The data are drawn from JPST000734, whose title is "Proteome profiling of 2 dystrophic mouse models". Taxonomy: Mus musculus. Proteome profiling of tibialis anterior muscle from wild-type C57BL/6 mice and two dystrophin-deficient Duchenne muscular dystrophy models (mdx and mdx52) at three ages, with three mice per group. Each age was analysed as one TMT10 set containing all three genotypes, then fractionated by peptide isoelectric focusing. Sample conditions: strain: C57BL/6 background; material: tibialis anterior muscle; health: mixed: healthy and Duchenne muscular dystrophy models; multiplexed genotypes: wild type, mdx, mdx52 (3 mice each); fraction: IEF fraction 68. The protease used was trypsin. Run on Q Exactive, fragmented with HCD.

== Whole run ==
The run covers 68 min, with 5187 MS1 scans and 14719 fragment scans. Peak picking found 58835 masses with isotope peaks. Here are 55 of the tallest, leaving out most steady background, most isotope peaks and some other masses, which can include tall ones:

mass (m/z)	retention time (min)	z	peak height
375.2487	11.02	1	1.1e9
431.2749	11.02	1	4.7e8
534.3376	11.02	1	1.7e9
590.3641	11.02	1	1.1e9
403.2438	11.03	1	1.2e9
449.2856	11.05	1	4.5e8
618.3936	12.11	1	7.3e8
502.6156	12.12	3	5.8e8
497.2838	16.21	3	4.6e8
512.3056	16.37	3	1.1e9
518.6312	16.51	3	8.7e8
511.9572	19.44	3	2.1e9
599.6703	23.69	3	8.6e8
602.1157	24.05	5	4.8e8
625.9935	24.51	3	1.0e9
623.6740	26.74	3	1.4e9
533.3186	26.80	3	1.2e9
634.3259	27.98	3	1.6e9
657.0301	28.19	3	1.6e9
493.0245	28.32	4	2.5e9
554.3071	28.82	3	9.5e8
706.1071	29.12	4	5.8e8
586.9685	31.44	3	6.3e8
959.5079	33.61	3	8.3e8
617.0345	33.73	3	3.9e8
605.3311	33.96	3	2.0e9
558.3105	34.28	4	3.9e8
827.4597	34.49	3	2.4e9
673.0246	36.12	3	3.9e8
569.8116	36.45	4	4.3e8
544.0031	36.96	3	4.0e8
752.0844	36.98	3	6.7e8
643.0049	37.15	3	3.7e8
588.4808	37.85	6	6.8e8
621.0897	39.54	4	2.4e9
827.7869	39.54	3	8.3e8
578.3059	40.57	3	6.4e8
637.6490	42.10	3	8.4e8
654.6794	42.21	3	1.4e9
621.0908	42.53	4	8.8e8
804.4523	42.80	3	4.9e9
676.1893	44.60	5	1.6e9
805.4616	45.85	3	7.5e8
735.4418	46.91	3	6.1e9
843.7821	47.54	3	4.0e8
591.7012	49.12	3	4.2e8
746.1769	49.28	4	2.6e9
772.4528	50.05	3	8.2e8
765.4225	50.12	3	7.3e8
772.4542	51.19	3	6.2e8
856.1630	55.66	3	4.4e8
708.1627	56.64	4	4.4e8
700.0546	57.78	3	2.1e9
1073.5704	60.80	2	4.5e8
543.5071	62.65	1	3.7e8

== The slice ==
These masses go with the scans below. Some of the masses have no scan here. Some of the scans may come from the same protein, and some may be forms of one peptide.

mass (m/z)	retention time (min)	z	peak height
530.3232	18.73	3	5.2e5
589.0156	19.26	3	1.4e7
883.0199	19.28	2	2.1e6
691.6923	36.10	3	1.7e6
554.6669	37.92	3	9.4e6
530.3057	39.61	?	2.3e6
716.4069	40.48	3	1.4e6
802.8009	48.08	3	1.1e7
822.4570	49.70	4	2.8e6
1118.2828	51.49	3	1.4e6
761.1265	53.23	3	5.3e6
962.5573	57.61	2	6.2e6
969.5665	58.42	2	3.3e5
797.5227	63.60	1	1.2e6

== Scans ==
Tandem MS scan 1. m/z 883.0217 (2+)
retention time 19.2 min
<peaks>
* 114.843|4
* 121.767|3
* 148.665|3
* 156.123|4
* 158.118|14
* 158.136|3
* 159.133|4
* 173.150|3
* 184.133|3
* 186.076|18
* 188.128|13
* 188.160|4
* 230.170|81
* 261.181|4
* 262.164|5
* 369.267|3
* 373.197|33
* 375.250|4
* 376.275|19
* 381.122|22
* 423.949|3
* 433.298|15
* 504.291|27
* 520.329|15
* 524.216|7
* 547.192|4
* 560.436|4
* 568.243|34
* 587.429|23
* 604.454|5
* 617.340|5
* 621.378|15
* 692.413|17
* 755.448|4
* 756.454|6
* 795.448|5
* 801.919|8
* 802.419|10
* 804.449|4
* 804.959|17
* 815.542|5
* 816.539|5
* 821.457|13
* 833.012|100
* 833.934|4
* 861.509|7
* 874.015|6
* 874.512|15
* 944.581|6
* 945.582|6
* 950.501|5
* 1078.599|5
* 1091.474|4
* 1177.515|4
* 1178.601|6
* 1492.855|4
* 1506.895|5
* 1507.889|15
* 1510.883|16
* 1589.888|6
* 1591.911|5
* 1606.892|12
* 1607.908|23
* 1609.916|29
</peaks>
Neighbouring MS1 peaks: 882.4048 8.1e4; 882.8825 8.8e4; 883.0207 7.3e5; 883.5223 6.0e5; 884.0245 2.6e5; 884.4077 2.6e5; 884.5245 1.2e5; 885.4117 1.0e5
Potential peptides:
#1 [TMT6plex]-K[TMT6plex]K[Succinyl]EEATSGK[TMT6plex] | very likely, 90%
From: Myosin-4 (Myh4, Q5SX39) (or a close relative)
Assignments:
m/z 230.17: whole tag
m/z 376.28: y1
m/z 433.30: y2
m/z 520.33: y3
m/z 587.43: b1
m/z 621.38: y4
m/z 692.41: y5
m/z 815.54: b2
m/z 821.46: y6
m/z 874.02: precursor-H2O 2+
m/z 874.51: precursor-NH3 2+
m/z 944.58: b3
m/z 945.58: b3 iso1
m/z 950.50: y7
m/z 1178.60: y8

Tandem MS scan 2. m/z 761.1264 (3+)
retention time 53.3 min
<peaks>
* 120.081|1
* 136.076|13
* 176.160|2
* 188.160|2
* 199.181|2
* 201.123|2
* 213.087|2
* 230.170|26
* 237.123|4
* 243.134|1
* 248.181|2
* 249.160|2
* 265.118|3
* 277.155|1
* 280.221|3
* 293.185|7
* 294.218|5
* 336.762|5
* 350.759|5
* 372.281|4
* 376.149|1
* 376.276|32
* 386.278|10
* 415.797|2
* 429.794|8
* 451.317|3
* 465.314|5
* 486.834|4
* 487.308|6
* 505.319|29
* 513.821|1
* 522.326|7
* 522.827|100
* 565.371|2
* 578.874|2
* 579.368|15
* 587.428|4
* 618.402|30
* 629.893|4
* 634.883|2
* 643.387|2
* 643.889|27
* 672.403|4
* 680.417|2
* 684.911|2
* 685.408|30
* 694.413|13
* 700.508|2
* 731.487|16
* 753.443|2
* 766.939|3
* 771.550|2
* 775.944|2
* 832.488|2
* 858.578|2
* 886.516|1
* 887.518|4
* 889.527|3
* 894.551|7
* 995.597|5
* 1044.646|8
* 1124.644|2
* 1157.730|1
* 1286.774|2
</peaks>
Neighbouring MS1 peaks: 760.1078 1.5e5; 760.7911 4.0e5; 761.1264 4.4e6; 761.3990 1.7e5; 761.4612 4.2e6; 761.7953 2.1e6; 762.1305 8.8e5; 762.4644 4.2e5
Potential peptides:
#1 [TMT6plex]-K[TMT6plex]LASADIETYLLEK[TMT6plex] | near certain, 99%
From: Myosin-4 (Myh4, Q5SX39) (or a close relative)
Assignments:
m/z 136.08: Imm-Y
m/z 230.17: whole tag
m/z 237.12: internal TY-CO
m/z 243.13: internal IE
m/z 249.16: internal YL-CO
m/z 265.12: internal TY
m/z 277.16: internal YL
m/z 294.22: b1 2+
m/z 350.76: b2 2+
m/z 376.28: y1
m/z 386.28: b3 2+
m/z 429.79: b4 2+
m/z 465.31: b5 2+
m/z 487.31: y2-H2O
m/z 505.32: y2
m/z 513.82: b6-H2O 2+
m/z 522.83: b6 2+
m/z 579.37: b7 2+
m/z 587.43: b1
m/z 618.40: y3
m/z 634.88: b8-H2O 2+
m/z 643.89: b8 2+
m/z 685.41: b9-H2O 2+
m/z 694.41: b9 2+
m/z 700.51: b2
m/z 731.49: y4
m/z 766.94: b10-H2O 2+
m/z 771.55: b3
m/z 775.94: b10 2+
m/z 832.49: b11 2+
m/z 858.58: b4
m/z 894.55: y5
m/z 995.60: y6
m/z 1044.65: b6
m/z 1124.64: y7
m/z 1157.73: b7
m/z 1286.77: b8

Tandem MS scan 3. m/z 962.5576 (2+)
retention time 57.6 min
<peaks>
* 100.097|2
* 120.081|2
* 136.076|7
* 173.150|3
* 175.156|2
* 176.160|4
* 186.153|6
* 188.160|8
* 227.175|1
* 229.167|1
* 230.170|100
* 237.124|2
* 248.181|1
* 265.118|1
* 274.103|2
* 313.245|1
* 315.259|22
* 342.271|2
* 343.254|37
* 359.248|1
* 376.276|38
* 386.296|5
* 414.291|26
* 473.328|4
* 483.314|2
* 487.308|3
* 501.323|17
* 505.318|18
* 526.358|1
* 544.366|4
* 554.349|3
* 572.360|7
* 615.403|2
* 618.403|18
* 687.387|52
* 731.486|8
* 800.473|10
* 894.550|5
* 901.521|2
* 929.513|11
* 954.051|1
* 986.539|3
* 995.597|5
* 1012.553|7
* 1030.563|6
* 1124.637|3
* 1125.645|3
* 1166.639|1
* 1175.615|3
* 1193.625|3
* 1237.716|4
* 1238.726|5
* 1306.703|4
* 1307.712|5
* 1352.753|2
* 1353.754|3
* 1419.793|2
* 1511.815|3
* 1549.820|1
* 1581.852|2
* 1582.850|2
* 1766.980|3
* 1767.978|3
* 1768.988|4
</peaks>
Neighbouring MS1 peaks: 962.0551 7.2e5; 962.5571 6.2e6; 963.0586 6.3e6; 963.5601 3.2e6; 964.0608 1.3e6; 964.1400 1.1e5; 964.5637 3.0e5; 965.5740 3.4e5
Compared with scan 2, this peptide measures about 357.26 Da lighter. Recurring here: scan 2's y1, y2, y3, y4, y5, y6 and y7. Moved by the same mass: scan 2's b2 to 343.25 (b1 here), b3 to 414.29 (b2 here), b4 to 501.32 (b3 here), b6 to 687.39 (b5 here), b7 to 800.47 (b6 here).
Potential peptides:
#1 [TMT6plex]-LASADIETYLLEK[TMT6plex] | near certain, 99%
From: Myosin-4 (Myh4, Q5SX39) (or a close relative)
Assignments:
m/z 136.08: Imm-Y
m/z 227.18: internal LL
m/z 230.17: whole tag
m/z 237.12: internal TY-CO
m/z 265.12: internal TY
m/z 274.10: internal SAD
m/z 315.26: a1
m/z 343.25: b1
m/z 359.25: y1-NH3
m/z 376.28: y1
m/z 386.30: a2
m/z 414.29: b2
m/z 473.33: a3
m/z 483.31: b3-H2O
m/z 487.31: y2-H2O
m/z 501.32: b3
m/z 505.32: y2
m/z 544.37: a4
m/z 554.35: b4-H2O
m/z 572.36: b4
m/z 618.40: y3
m/z 687.39: b5
m/z 731.49: y4
m/z 800.47: b6
m/z 894.55: y5
m/z 901.52: a7
m/z 929.51: b7
m/z 954.05: precursor-NH3 2+
m/z 995.60: y6
m/z 1012.55: b8-H2O
m/z 1030.56: b8
m/z 1124.64: y7
m/z 1125.65: y7 iso1
m/z 1175.62: b9-H2O
m/z 1193.63: b9
m/z 1237.72: y8
m/z 1238.73: y8 iso1
m/z 1306.70: b10
m/z 1307.71: b10 iso1
m/z 1352.75: y9
m/z 1353.75: y9 iso1
m/z 1419.79: b11
m/z 1581.85: y12
m/z 1582.85: y12 iso1

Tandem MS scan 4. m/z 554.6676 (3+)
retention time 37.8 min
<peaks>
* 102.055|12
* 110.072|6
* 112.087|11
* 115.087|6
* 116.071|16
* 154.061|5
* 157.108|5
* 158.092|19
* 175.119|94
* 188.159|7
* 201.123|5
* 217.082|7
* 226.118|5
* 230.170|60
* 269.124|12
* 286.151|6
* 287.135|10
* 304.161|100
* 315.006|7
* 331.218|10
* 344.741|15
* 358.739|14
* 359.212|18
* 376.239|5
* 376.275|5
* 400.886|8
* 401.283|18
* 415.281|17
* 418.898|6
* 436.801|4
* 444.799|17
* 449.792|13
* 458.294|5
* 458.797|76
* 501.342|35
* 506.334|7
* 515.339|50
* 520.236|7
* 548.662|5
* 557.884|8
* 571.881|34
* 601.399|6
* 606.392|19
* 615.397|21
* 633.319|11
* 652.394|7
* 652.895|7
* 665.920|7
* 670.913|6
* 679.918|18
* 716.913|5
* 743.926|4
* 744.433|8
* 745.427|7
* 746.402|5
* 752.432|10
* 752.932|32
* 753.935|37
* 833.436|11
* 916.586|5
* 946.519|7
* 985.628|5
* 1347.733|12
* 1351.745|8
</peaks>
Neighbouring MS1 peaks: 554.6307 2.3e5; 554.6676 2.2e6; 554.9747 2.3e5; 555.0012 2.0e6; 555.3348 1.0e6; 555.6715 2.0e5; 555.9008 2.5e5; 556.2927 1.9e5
Potential peptides:
#1 [TMT6plex]-EK[TMT6plex]LSILSEER | near certain, 99%
From: Spectrin alpha chain, non-erythrocytic 1 (Sptan1, P16546)
Assignments:
m/z 102.06: Imm-E
m/z 112.09: Imm-R-NH3
m/z 157.11: y1-H2O
m/z 158.09: y1-NH3
m/z 175.12: y1
m/z 201.12: internal LS
m/z 217.08: internal SE
m/z 230.17: whole tag
m/z 286.15: y2-H2O
m/z 287.14: y2-NH3
m/z 304.16: y2
m/z 331.22: a1
m/z 358.74: b2 2+
m/z 359.21: b1
m/z 415.28: b3 2+
m/z 449.79: b4-H2O 2+
m/z 458.80: b4 2+
m/z 506.33: b5-H2O 2+
m/z 515.34: b5 2+
m/z 520.24: y4
m/z 548.66: precursor-H2O 3+
m/z 571.88: b6 2+
m/z 606.39: b7-H2O 2+
m/z 615.40: b7 2+
m/z 633.32: y5
m/z 652.39: y9 2+
m/z 652.90: y9 2+ iso1
m/z 670.91: b8-H2O 2+
m/z 679.92: b8 2+
m/z 744.43: b9 2+
m/z 746.40: y6
m/z 833.44: y7
m/z 916.59: b4
m/z 946.52: y8

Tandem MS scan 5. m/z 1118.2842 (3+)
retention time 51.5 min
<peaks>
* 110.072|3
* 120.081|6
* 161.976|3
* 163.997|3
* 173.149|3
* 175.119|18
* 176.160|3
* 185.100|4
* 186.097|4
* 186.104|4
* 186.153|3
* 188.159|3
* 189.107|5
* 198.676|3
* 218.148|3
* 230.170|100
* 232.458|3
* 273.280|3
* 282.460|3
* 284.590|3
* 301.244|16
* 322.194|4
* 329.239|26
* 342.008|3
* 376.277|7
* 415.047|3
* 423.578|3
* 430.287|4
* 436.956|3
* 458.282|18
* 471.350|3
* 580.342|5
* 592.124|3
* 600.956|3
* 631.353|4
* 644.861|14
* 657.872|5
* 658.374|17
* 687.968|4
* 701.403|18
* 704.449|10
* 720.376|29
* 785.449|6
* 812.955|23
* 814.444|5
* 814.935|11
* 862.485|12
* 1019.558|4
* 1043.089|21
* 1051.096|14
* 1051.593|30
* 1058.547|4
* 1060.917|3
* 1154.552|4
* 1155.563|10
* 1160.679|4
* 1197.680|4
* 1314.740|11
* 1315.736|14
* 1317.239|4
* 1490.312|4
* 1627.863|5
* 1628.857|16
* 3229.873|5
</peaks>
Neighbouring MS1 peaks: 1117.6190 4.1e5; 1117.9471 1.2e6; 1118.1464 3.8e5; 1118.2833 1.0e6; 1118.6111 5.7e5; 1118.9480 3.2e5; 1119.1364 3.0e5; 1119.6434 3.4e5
Potential peptides:
#1 [TMT6plex]-VEFDTFGELK[TMT6plex]VPTDK[TMT6plex]YYGAQTVR with an M+2 precursor | very likely, 90%
From: Fumarate hydratase, mitochondrial (Fh, P97807)
Assignments:
m/z 120.08: Imm-F
m/z 175.12: y1
m/z 230.17: whole tag
m/z 301.24: a1
m/z 329.24: b1
m/z 430.29: a2
m/z 458.28: b2
m/z 631.35: y6
m/z 657.87: y9 2+
m/z 658.37: y9 2+ iso1
m/z 720.38: b4
m/z 812.96: b10 2+
m/z 814.44: y12 2+
m/z 862.49: b11 2+
m/z 1154.55: b8
m/z 1155.56: b8 iso1
m/z 1197.68: b15 2+
m/z 1314.74: y9
m/z 1315.74: y9 iso1
m/z 1627.86: y12
m/z 1628.86: y12 iso1

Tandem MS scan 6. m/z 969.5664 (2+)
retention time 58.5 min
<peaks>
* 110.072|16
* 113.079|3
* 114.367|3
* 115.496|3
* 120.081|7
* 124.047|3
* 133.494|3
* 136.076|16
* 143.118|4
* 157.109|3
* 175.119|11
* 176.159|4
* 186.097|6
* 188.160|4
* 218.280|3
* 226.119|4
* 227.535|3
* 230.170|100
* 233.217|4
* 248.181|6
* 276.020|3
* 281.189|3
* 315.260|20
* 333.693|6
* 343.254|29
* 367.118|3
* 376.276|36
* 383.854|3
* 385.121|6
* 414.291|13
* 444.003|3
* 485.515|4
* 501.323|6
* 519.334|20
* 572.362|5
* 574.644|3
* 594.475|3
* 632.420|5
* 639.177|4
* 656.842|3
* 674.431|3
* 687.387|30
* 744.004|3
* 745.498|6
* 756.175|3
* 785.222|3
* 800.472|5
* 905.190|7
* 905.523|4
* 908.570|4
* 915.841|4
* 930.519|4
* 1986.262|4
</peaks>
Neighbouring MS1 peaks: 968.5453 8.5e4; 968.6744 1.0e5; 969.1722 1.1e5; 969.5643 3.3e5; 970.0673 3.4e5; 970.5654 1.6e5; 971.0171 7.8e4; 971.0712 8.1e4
Relative to scan 3, the neutral mass is about 14.02 Da heavier. Shared peaks include scan 3's b1, b2, b3, b4, b5, b6 and y1. Shifted by that mass: scan 3's y2 to 519.33, y3 to 632.42, y4 to 745.50, y5 to 908.57.
Potential peptides:
#1 [TMT6plex]-LASADIETYLLE[Methyl]K[TMT6plex] | very likely, 90%
From: Myosin-4 (Myh4, Q5SX39) (or a close relative)
Assignments:
m/z 136.08: Imm-Y
m/z 230.17: whole tag
m/z 315.26: a1
m/z 343.25: b1
m/z 376.28: y1
m/z 414.29: b2
m/z 501.32: b3
m/z 519.33: y2
m/z 572.36: b4
m/z 632.42: y3
m/z 687.39: b5
m/z 745.50: y4
m/z 800.47: b6
m/z 908.57: y5

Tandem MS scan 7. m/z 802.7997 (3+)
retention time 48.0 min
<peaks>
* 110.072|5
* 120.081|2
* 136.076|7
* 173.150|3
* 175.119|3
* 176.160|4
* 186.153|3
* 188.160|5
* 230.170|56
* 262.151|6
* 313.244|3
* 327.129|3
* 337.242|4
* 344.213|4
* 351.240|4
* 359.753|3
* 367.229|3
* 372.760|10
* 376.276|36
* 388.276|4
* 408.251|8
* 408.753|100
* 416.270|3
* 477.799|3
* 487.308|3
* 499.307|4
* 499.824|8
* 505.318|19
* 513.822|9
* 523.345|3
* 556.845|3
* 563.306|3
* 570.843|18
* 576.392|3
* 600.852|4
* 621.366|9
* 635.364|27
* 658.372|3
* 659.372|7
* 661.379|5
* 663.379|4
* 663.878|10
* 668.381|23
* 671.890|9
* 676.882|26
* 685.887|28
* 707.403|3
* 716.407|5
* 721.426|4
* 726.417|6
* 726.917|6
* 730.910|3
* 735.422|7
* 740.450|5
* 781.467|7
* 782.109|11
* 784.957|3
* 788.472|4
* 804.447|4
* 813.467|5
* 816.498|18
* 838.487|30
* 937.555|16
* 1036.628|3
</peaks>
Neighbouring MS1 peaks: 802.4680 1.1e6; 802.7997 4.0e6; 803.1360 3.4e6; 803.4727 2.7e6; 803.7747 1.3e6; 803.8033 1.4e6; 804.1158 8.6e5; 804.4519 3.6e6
Potential peptides:
#1 [TMT6plex]-NK[TMT6plex]DPLNETVVGLYQ[Deamidated]K[TMT6plex] | near certain, 99%
From: Myosin-4 (Myh4, Q5SX39) (or a close relative)
Assignments:
m/z 136.08: Imm-Y
m/z 230.17: whole tag
m/z 344.21: b1
m/z 351.24: b2 2+
m/z 376.28: y1
m/z 408.75: b3 2+
m/z 487.31: y2-H2O
m/z 505.32: y2
m/z 513.82: b5 2+
m/z 570.84: b6 2+
m/z 635.36: b7 2+
m/z 668.38: y3
m/z 676.88: b8-H2O 2+
m/z 685.89: b8 2+
m/z 726.42: b9-H2O 2+
m/z 726.92: b9-H2O 2+ iso1
m/z 735.42: b9 2+
m/z 781.47: y4
m/z 784.96: b10 2+
m/z 813.47: b11 2+
m/z 816.50: b3
m/z 838.49: y5
m/z 937.56: y6
m/z 1036.63: y7

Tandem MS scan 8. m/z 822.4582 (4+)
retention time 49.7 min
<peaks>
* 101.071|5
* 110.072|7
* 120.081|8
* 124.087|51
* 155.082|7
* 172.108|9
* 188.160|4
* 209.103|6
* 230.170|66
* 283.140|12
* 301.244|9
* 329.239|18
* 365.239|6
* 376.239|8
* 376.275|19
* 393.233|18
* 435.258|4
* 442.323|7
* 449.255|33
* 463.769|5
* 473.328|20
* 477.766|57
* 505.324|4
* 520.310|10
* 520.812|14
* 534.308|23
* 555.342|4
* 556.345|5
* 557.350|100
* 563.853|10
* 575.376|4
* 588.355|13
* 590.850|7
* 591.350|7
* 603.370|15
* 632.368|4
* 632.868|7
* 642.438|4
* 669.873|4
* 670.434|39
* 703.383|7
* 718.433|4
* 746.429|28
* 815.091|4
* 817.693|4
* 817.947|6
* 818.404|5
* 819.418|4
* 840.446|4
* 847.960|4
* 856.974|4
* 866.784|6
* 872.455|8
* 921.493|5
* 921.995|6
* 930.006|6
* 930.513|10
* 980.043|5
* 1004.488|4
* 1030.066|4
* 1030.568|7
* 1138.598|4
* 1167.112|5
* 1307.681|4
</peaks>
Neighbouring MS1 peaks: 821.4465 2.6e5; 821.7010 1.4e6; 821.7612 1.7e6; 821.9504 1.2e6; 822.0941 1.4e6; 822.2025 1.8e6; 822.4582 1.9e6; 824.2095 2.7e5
Potential peptides:
#1 [TMT6plex]-VLDIPGQGSETVFNIENDRNNLRPK[TMT6plex] with an M+3 precursor | likely, 80%
From: Serine/threonine-protein kinase N2 (Pkn2, Q8BWW9), if the peptide is right
Assignments:
m/z 101.07: Imm-Q
m/z 120.08: Imm-F
m/z 230.17: whole tag
m/z 283.14: internal PGQ
m/z 301.24: a1
m/z 329.24: b1
m/z 376.24: y7 3+
m/z 376.28: y1
m/z 442.32: b2
m/z 473.33: y2
m/z 555.34: y7-NH3 2+
m/z 557.35: b3
m/z 563.85: y7 2+
m/z 642.44: a4
m/z 669.87: y9-NH3 2+
m/z 670.43: b4
m/z 847.96: y12-NH3 2+
m/z 921.49: y13-NH3 2+
m/z 922.00: y13-NH3 2+ iso1
m/z 930.01: y13 2+
m/z 930.51: y13 2+ iso1
m/z 1030.07: y15 2+
m/z 1030.57: y15 2+ iso1
m/z 1307.68: y21 2+

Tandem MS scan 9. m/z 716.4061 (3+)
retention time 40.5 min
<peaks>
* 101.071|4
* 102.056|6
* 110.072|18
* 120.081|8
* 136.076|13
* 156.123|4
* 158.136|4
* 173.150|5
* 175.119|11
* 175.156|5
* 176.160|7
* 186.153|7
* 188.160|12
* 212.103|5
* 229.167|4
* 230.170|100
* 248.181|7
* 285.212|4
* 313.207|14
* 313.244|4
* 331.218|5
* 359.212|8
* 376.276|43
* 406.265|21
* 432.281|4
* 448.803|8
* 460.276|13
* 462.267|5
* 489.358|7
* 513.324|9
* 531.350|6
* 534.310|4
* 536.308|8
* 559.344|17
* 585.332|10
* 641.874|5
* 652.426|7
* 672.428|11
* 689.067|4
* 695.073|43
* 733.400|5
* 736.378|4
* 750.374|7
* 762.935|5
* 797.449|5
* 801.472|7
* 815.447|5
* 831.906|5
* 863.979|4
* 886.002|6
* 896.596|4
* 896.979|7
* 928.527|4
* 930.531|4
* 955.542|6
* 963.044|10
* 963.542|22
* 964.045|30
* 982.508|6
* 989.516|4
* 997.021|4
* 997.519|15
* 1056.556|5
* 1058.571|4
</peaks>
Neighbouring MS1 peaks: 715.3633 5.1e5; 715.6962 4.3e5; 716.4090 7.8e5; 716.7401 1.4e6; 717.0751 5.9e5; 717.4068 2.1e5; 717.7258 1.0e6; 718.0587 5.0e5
Potential peptides:
#1 [TMT6plex]-M[Oxidation]FVLEQEEYK[TMT6plex]K[TMT6plex] | near certain, 99%
From: Myosin-4 (Myh4, Q5SX39) (or a close relative)
Assignments:
m/z 101.07: Imm-Q
m/z 102.06: Imm-E
m/z 120.08: Imm-F
m/z 136.08: Imm-Y
m/z 230.17: whole tag
m/z 376.28: y1
m/z 448.80: y3 2+
m/z 460.28: b2-CH4SO
m/z 513.32: y4 2+
m/z 559.34: b3-CH4SO
m/z 641.87: y6 2+
m/z 672.43: b4-CH4SO
m/z 695.07: precursor-CH4SO 3+
m/z 762.94: y8 2+
m/z 801.47: b5-CH4SO
m/z 886.00: y10 2+
m/z 896.60: y3
m/z 1058.57: b7-CH4SO

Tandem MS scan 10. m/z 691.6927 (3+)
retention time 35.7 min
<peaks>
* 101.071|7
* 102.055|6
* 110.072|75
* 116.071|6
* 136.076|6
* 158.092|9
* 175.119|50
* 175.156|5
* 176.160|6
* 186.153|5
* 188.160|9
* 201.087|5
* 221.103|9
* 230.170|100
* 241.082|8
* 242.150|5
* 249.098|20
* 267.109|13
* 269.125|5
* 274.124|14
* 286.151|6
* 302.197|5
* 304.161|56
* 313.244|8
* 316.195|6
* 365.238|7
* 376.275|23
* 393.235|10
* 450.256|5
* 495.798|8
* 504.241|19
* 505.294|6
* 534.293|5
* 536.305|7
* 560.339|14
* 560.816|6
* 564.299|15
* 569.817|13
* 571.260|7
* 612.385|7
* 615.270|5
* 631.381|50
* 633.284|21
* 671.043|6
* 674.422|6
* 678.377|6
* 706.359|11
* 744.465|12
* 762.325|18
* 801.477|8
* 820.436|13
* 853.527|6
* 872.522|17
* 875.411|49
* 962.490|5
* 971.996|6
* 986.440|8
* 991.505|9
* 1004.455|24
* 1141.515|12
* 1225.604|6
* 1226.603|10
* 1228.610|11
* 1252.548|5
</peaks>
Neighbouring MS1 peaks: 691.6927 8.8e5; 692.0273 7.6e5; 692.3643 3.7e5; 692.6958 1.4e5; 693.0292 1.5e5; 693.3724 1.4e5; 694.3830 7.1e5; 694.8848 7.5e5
Potential peptides:
#1 [TMT6plex]-C[Carbamidomethyl]RRVQHELEEAEER with an M+3 precursor | very likely, 90%
From: a variant or close relative of Myosin-4 (Myh4, Q5SX39)
Assignments:
m/z 101.07: Imm-Q
m/z 102.06: Imm-E
m/z 110.07: Imm-H
m/z 158.09: y1-NH3
m/z 175.12: y1
m/z 201.09: internal EA
m/z 230.17: whole tag
m/z 249.10: internal HE-H2O
m/z 267.11: internal HE
m/z 286.15: y2-H2O
m/z 304.16: y2
m/z 504.24: y4
m/z 571.26: y9 2+
m/z 615.27: y5-H2O
m/z 633.28: y5
m/z 762.33: y6
m/z 801.48: b4
m/z 875.41: y7
m/z 986.44: y8-H2O
m/z 1004.46: y8
m/z 1141.52: y9
m/z 1252.55: y10-NH3

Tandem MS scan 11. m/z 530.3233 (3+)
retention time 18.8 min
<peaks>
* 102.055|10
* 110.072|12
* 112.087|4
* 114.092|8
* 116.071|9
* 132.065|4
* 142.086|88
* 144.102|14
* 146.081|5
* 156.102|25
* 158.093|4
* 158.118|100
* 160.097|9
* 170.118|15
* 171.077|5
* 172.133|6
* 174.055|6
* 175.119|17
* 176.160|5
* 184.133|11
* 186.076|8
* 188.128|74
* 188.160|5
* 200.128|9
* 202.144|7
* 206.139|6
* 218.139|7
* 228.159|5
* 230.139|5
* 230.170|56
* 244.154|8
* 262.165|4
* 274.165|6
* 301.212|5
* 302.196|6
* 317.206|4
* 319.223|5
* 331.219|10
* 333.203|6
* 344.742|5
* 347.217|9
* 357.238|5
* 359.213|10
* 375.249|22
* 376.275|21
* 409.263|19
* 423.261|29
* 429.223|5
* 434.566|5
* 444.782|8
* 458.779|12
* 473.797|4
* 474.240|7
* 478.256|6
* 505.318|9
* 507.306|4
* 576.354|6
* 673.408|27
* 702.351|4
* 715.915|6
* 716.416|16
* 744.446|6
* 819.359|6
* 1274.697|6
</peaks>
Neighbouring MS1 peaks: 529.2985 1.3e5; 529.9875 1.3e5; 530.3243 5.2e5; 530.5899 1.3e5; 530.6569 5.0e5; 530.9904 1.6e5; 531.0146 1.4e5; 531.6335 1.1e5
Potential peptides:
#1 [TMT6plex]-EK[TMT6plex]EAPAEK[TMT6plex] | near certain, 99%
From: Protein kinase C binding protein 1 (Zmynd8, Q80Y82)
Assignments:
m/z 102.06: Imm-E
m/z 230.17: whole tag
m/z 244.15: y2-H2O 2+
m/z 331.22: a1
m/z 359.21: b1
m/z 376.28: y1
m/z 423.26: b3 2+
m/z 458.78: b4 2+
m/z 505.32: y2
m/z 507.31: b5 2+
m/z 576.35: y3
m/z 673.41: y4
m/z 744.45: y5

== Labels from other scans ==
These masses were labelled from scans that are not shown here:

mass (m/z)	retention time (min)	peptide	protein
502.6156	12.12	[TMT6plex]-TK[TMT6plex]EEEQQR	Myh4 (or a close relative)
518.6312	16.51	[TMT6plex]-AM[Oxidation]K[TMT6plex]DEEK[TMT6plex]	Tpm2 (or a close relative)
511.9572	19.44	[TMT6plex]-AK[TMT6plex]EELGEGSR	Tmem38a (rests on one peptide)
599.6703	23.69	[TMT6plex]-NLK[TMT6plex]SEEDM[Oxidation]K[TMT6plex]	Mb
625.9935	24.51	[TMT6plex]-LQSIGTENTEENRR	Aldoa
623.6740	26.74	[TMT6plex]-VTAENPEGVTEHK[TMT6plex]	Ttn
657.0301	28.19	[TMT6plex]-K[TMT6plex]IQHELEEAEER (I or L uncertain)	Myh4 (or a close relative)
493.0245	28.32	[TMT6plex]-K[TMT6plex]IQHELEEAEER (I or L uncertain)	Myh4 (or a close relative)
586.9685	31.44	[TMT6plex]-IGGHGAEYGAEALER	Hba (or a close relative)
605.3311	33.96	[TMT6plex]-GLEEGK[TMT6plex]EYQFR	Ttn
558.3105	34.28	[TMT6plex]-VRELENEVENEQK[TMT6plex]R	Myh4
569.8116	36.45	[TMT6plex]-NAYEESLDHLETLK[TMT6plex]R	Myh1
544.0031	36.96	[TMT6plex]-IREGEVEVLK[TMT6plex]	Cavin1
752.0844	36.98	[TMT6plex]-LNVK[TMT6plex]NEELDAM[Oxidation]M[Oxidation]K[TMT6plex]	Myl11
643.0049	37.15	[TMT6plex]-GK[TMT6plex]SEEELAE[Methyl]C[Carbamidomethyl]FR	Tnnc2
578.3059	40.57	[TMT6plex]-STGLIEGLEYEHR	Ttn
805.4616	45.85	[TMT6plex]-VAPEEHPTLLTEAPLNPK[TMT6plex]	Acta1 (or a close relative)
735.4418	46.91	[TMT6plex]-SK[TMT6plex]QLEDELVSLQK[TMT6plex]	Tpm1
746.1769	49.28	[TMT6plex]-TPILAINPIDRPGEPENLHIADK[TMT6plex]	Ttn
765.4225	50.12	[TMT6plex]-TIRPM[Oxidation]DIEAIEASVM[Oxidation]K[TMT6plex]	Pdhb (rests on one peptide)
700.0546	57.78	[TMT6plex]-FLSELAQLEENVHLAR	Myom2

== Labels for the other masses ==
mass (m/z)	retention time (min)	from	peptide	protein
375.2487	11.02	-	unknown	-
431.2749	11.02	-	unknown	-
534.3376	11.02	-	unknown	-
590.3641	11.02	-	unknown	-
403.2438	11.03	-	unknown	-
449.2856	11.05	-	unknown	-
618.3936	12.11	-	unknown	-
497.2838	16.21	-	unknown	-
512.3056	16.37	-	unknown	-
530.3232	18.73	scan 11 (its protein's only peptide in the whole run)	[TMT6plex]-EK[TMT6plex]EAPAEK[TMT6plex]	Zmynd8 (rests on one peptide)
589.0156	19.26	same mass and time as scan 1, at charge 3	[TMT6plex]-K[TMT6plex]K[Succinyl]EEATSGK[TMT6plex]	Myh4 (or a close relative)
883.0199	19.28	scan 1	[TMT6plex]-K[TMT6plex]K[Succinyl]EEATSGK[TMT6plex]	Myh4 (or a close relative)
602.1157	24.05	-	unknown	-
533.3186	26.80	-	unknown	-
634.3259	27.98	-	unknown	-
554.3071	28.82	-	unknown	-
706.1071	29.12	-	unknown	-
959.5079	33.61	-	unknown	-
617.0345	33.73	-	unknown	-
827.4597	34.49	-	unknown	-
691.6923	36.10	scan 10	[TMT6plex]-C[Carbamidomethyl]RRVQHELEEAEER with an M+3 precursor	a variant or close relative of Myh4
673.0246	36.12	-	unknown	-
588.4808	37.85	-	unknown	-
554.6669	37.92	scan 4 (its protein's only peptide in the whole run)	[TMT6plex]-EK[TMT6plex]LSILSEER	Sptan1 (rests on one peptide)
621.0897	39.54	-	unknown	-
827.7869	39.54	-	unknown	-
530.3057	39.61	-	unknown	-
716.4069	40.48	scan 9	[TMT6plex]-M[Oxidation]FVLEQEEYK[TMT6plex]K[TMT6plex]	Myh4 (or a close relative)
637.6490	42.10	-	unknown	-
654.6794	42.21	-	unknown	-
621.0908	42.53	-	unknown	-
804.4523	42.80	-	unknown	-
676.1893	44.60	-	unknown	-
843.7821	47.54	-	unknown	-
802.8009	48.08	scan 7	[TMT6plex]-NK[TMT6plex]DPLNETVVGLYQ[Deamidated]K[TMT6plex]	Myh4 (or a close relative)
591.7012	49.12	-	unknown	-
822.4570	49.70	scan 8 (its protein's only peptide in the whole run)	[TMT6plex]-VLDIPGQGSETVFNIENDRNNLRPK[TMT6plex] with an M+3 precursor (uncertain)	Pkn2, if the peptide is right (rests on one peptide)
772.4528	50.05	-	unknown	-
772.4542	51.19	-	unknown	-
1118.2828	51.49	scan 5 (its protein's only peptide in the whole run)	[TMT6plex]-VEFDTFGELK[TMT6plex]VPTDK[TMT6plex]YYGAQTVR with an M+2 precursor	Fh (rests on one peptide)
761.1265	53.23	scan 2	[TMT6plex]-K[TMT6plex]LASADIETYLLEK[TMT6plex]	Myh4 (or a close relative)
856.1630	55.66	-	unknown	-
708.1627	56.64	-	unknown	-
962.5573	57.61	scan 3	[TMT6plex]-LASADIETYLLEK[TMT6plex]	Myh4 (or a close relative)
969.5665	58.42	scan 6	[TMT6plex]-LASADIETYLLE[Methyl]K[TMT6plex]	Myh4 (or a close relative)
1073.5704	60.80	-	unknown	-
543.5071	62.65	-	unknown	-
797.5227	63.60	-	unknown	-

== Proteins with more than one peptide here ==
- Scans 1, 2, 3, 6, 7, 9 and 10: 6 peptides of Myosin-4 (Myh4, Q5SX39) or of its close relatives.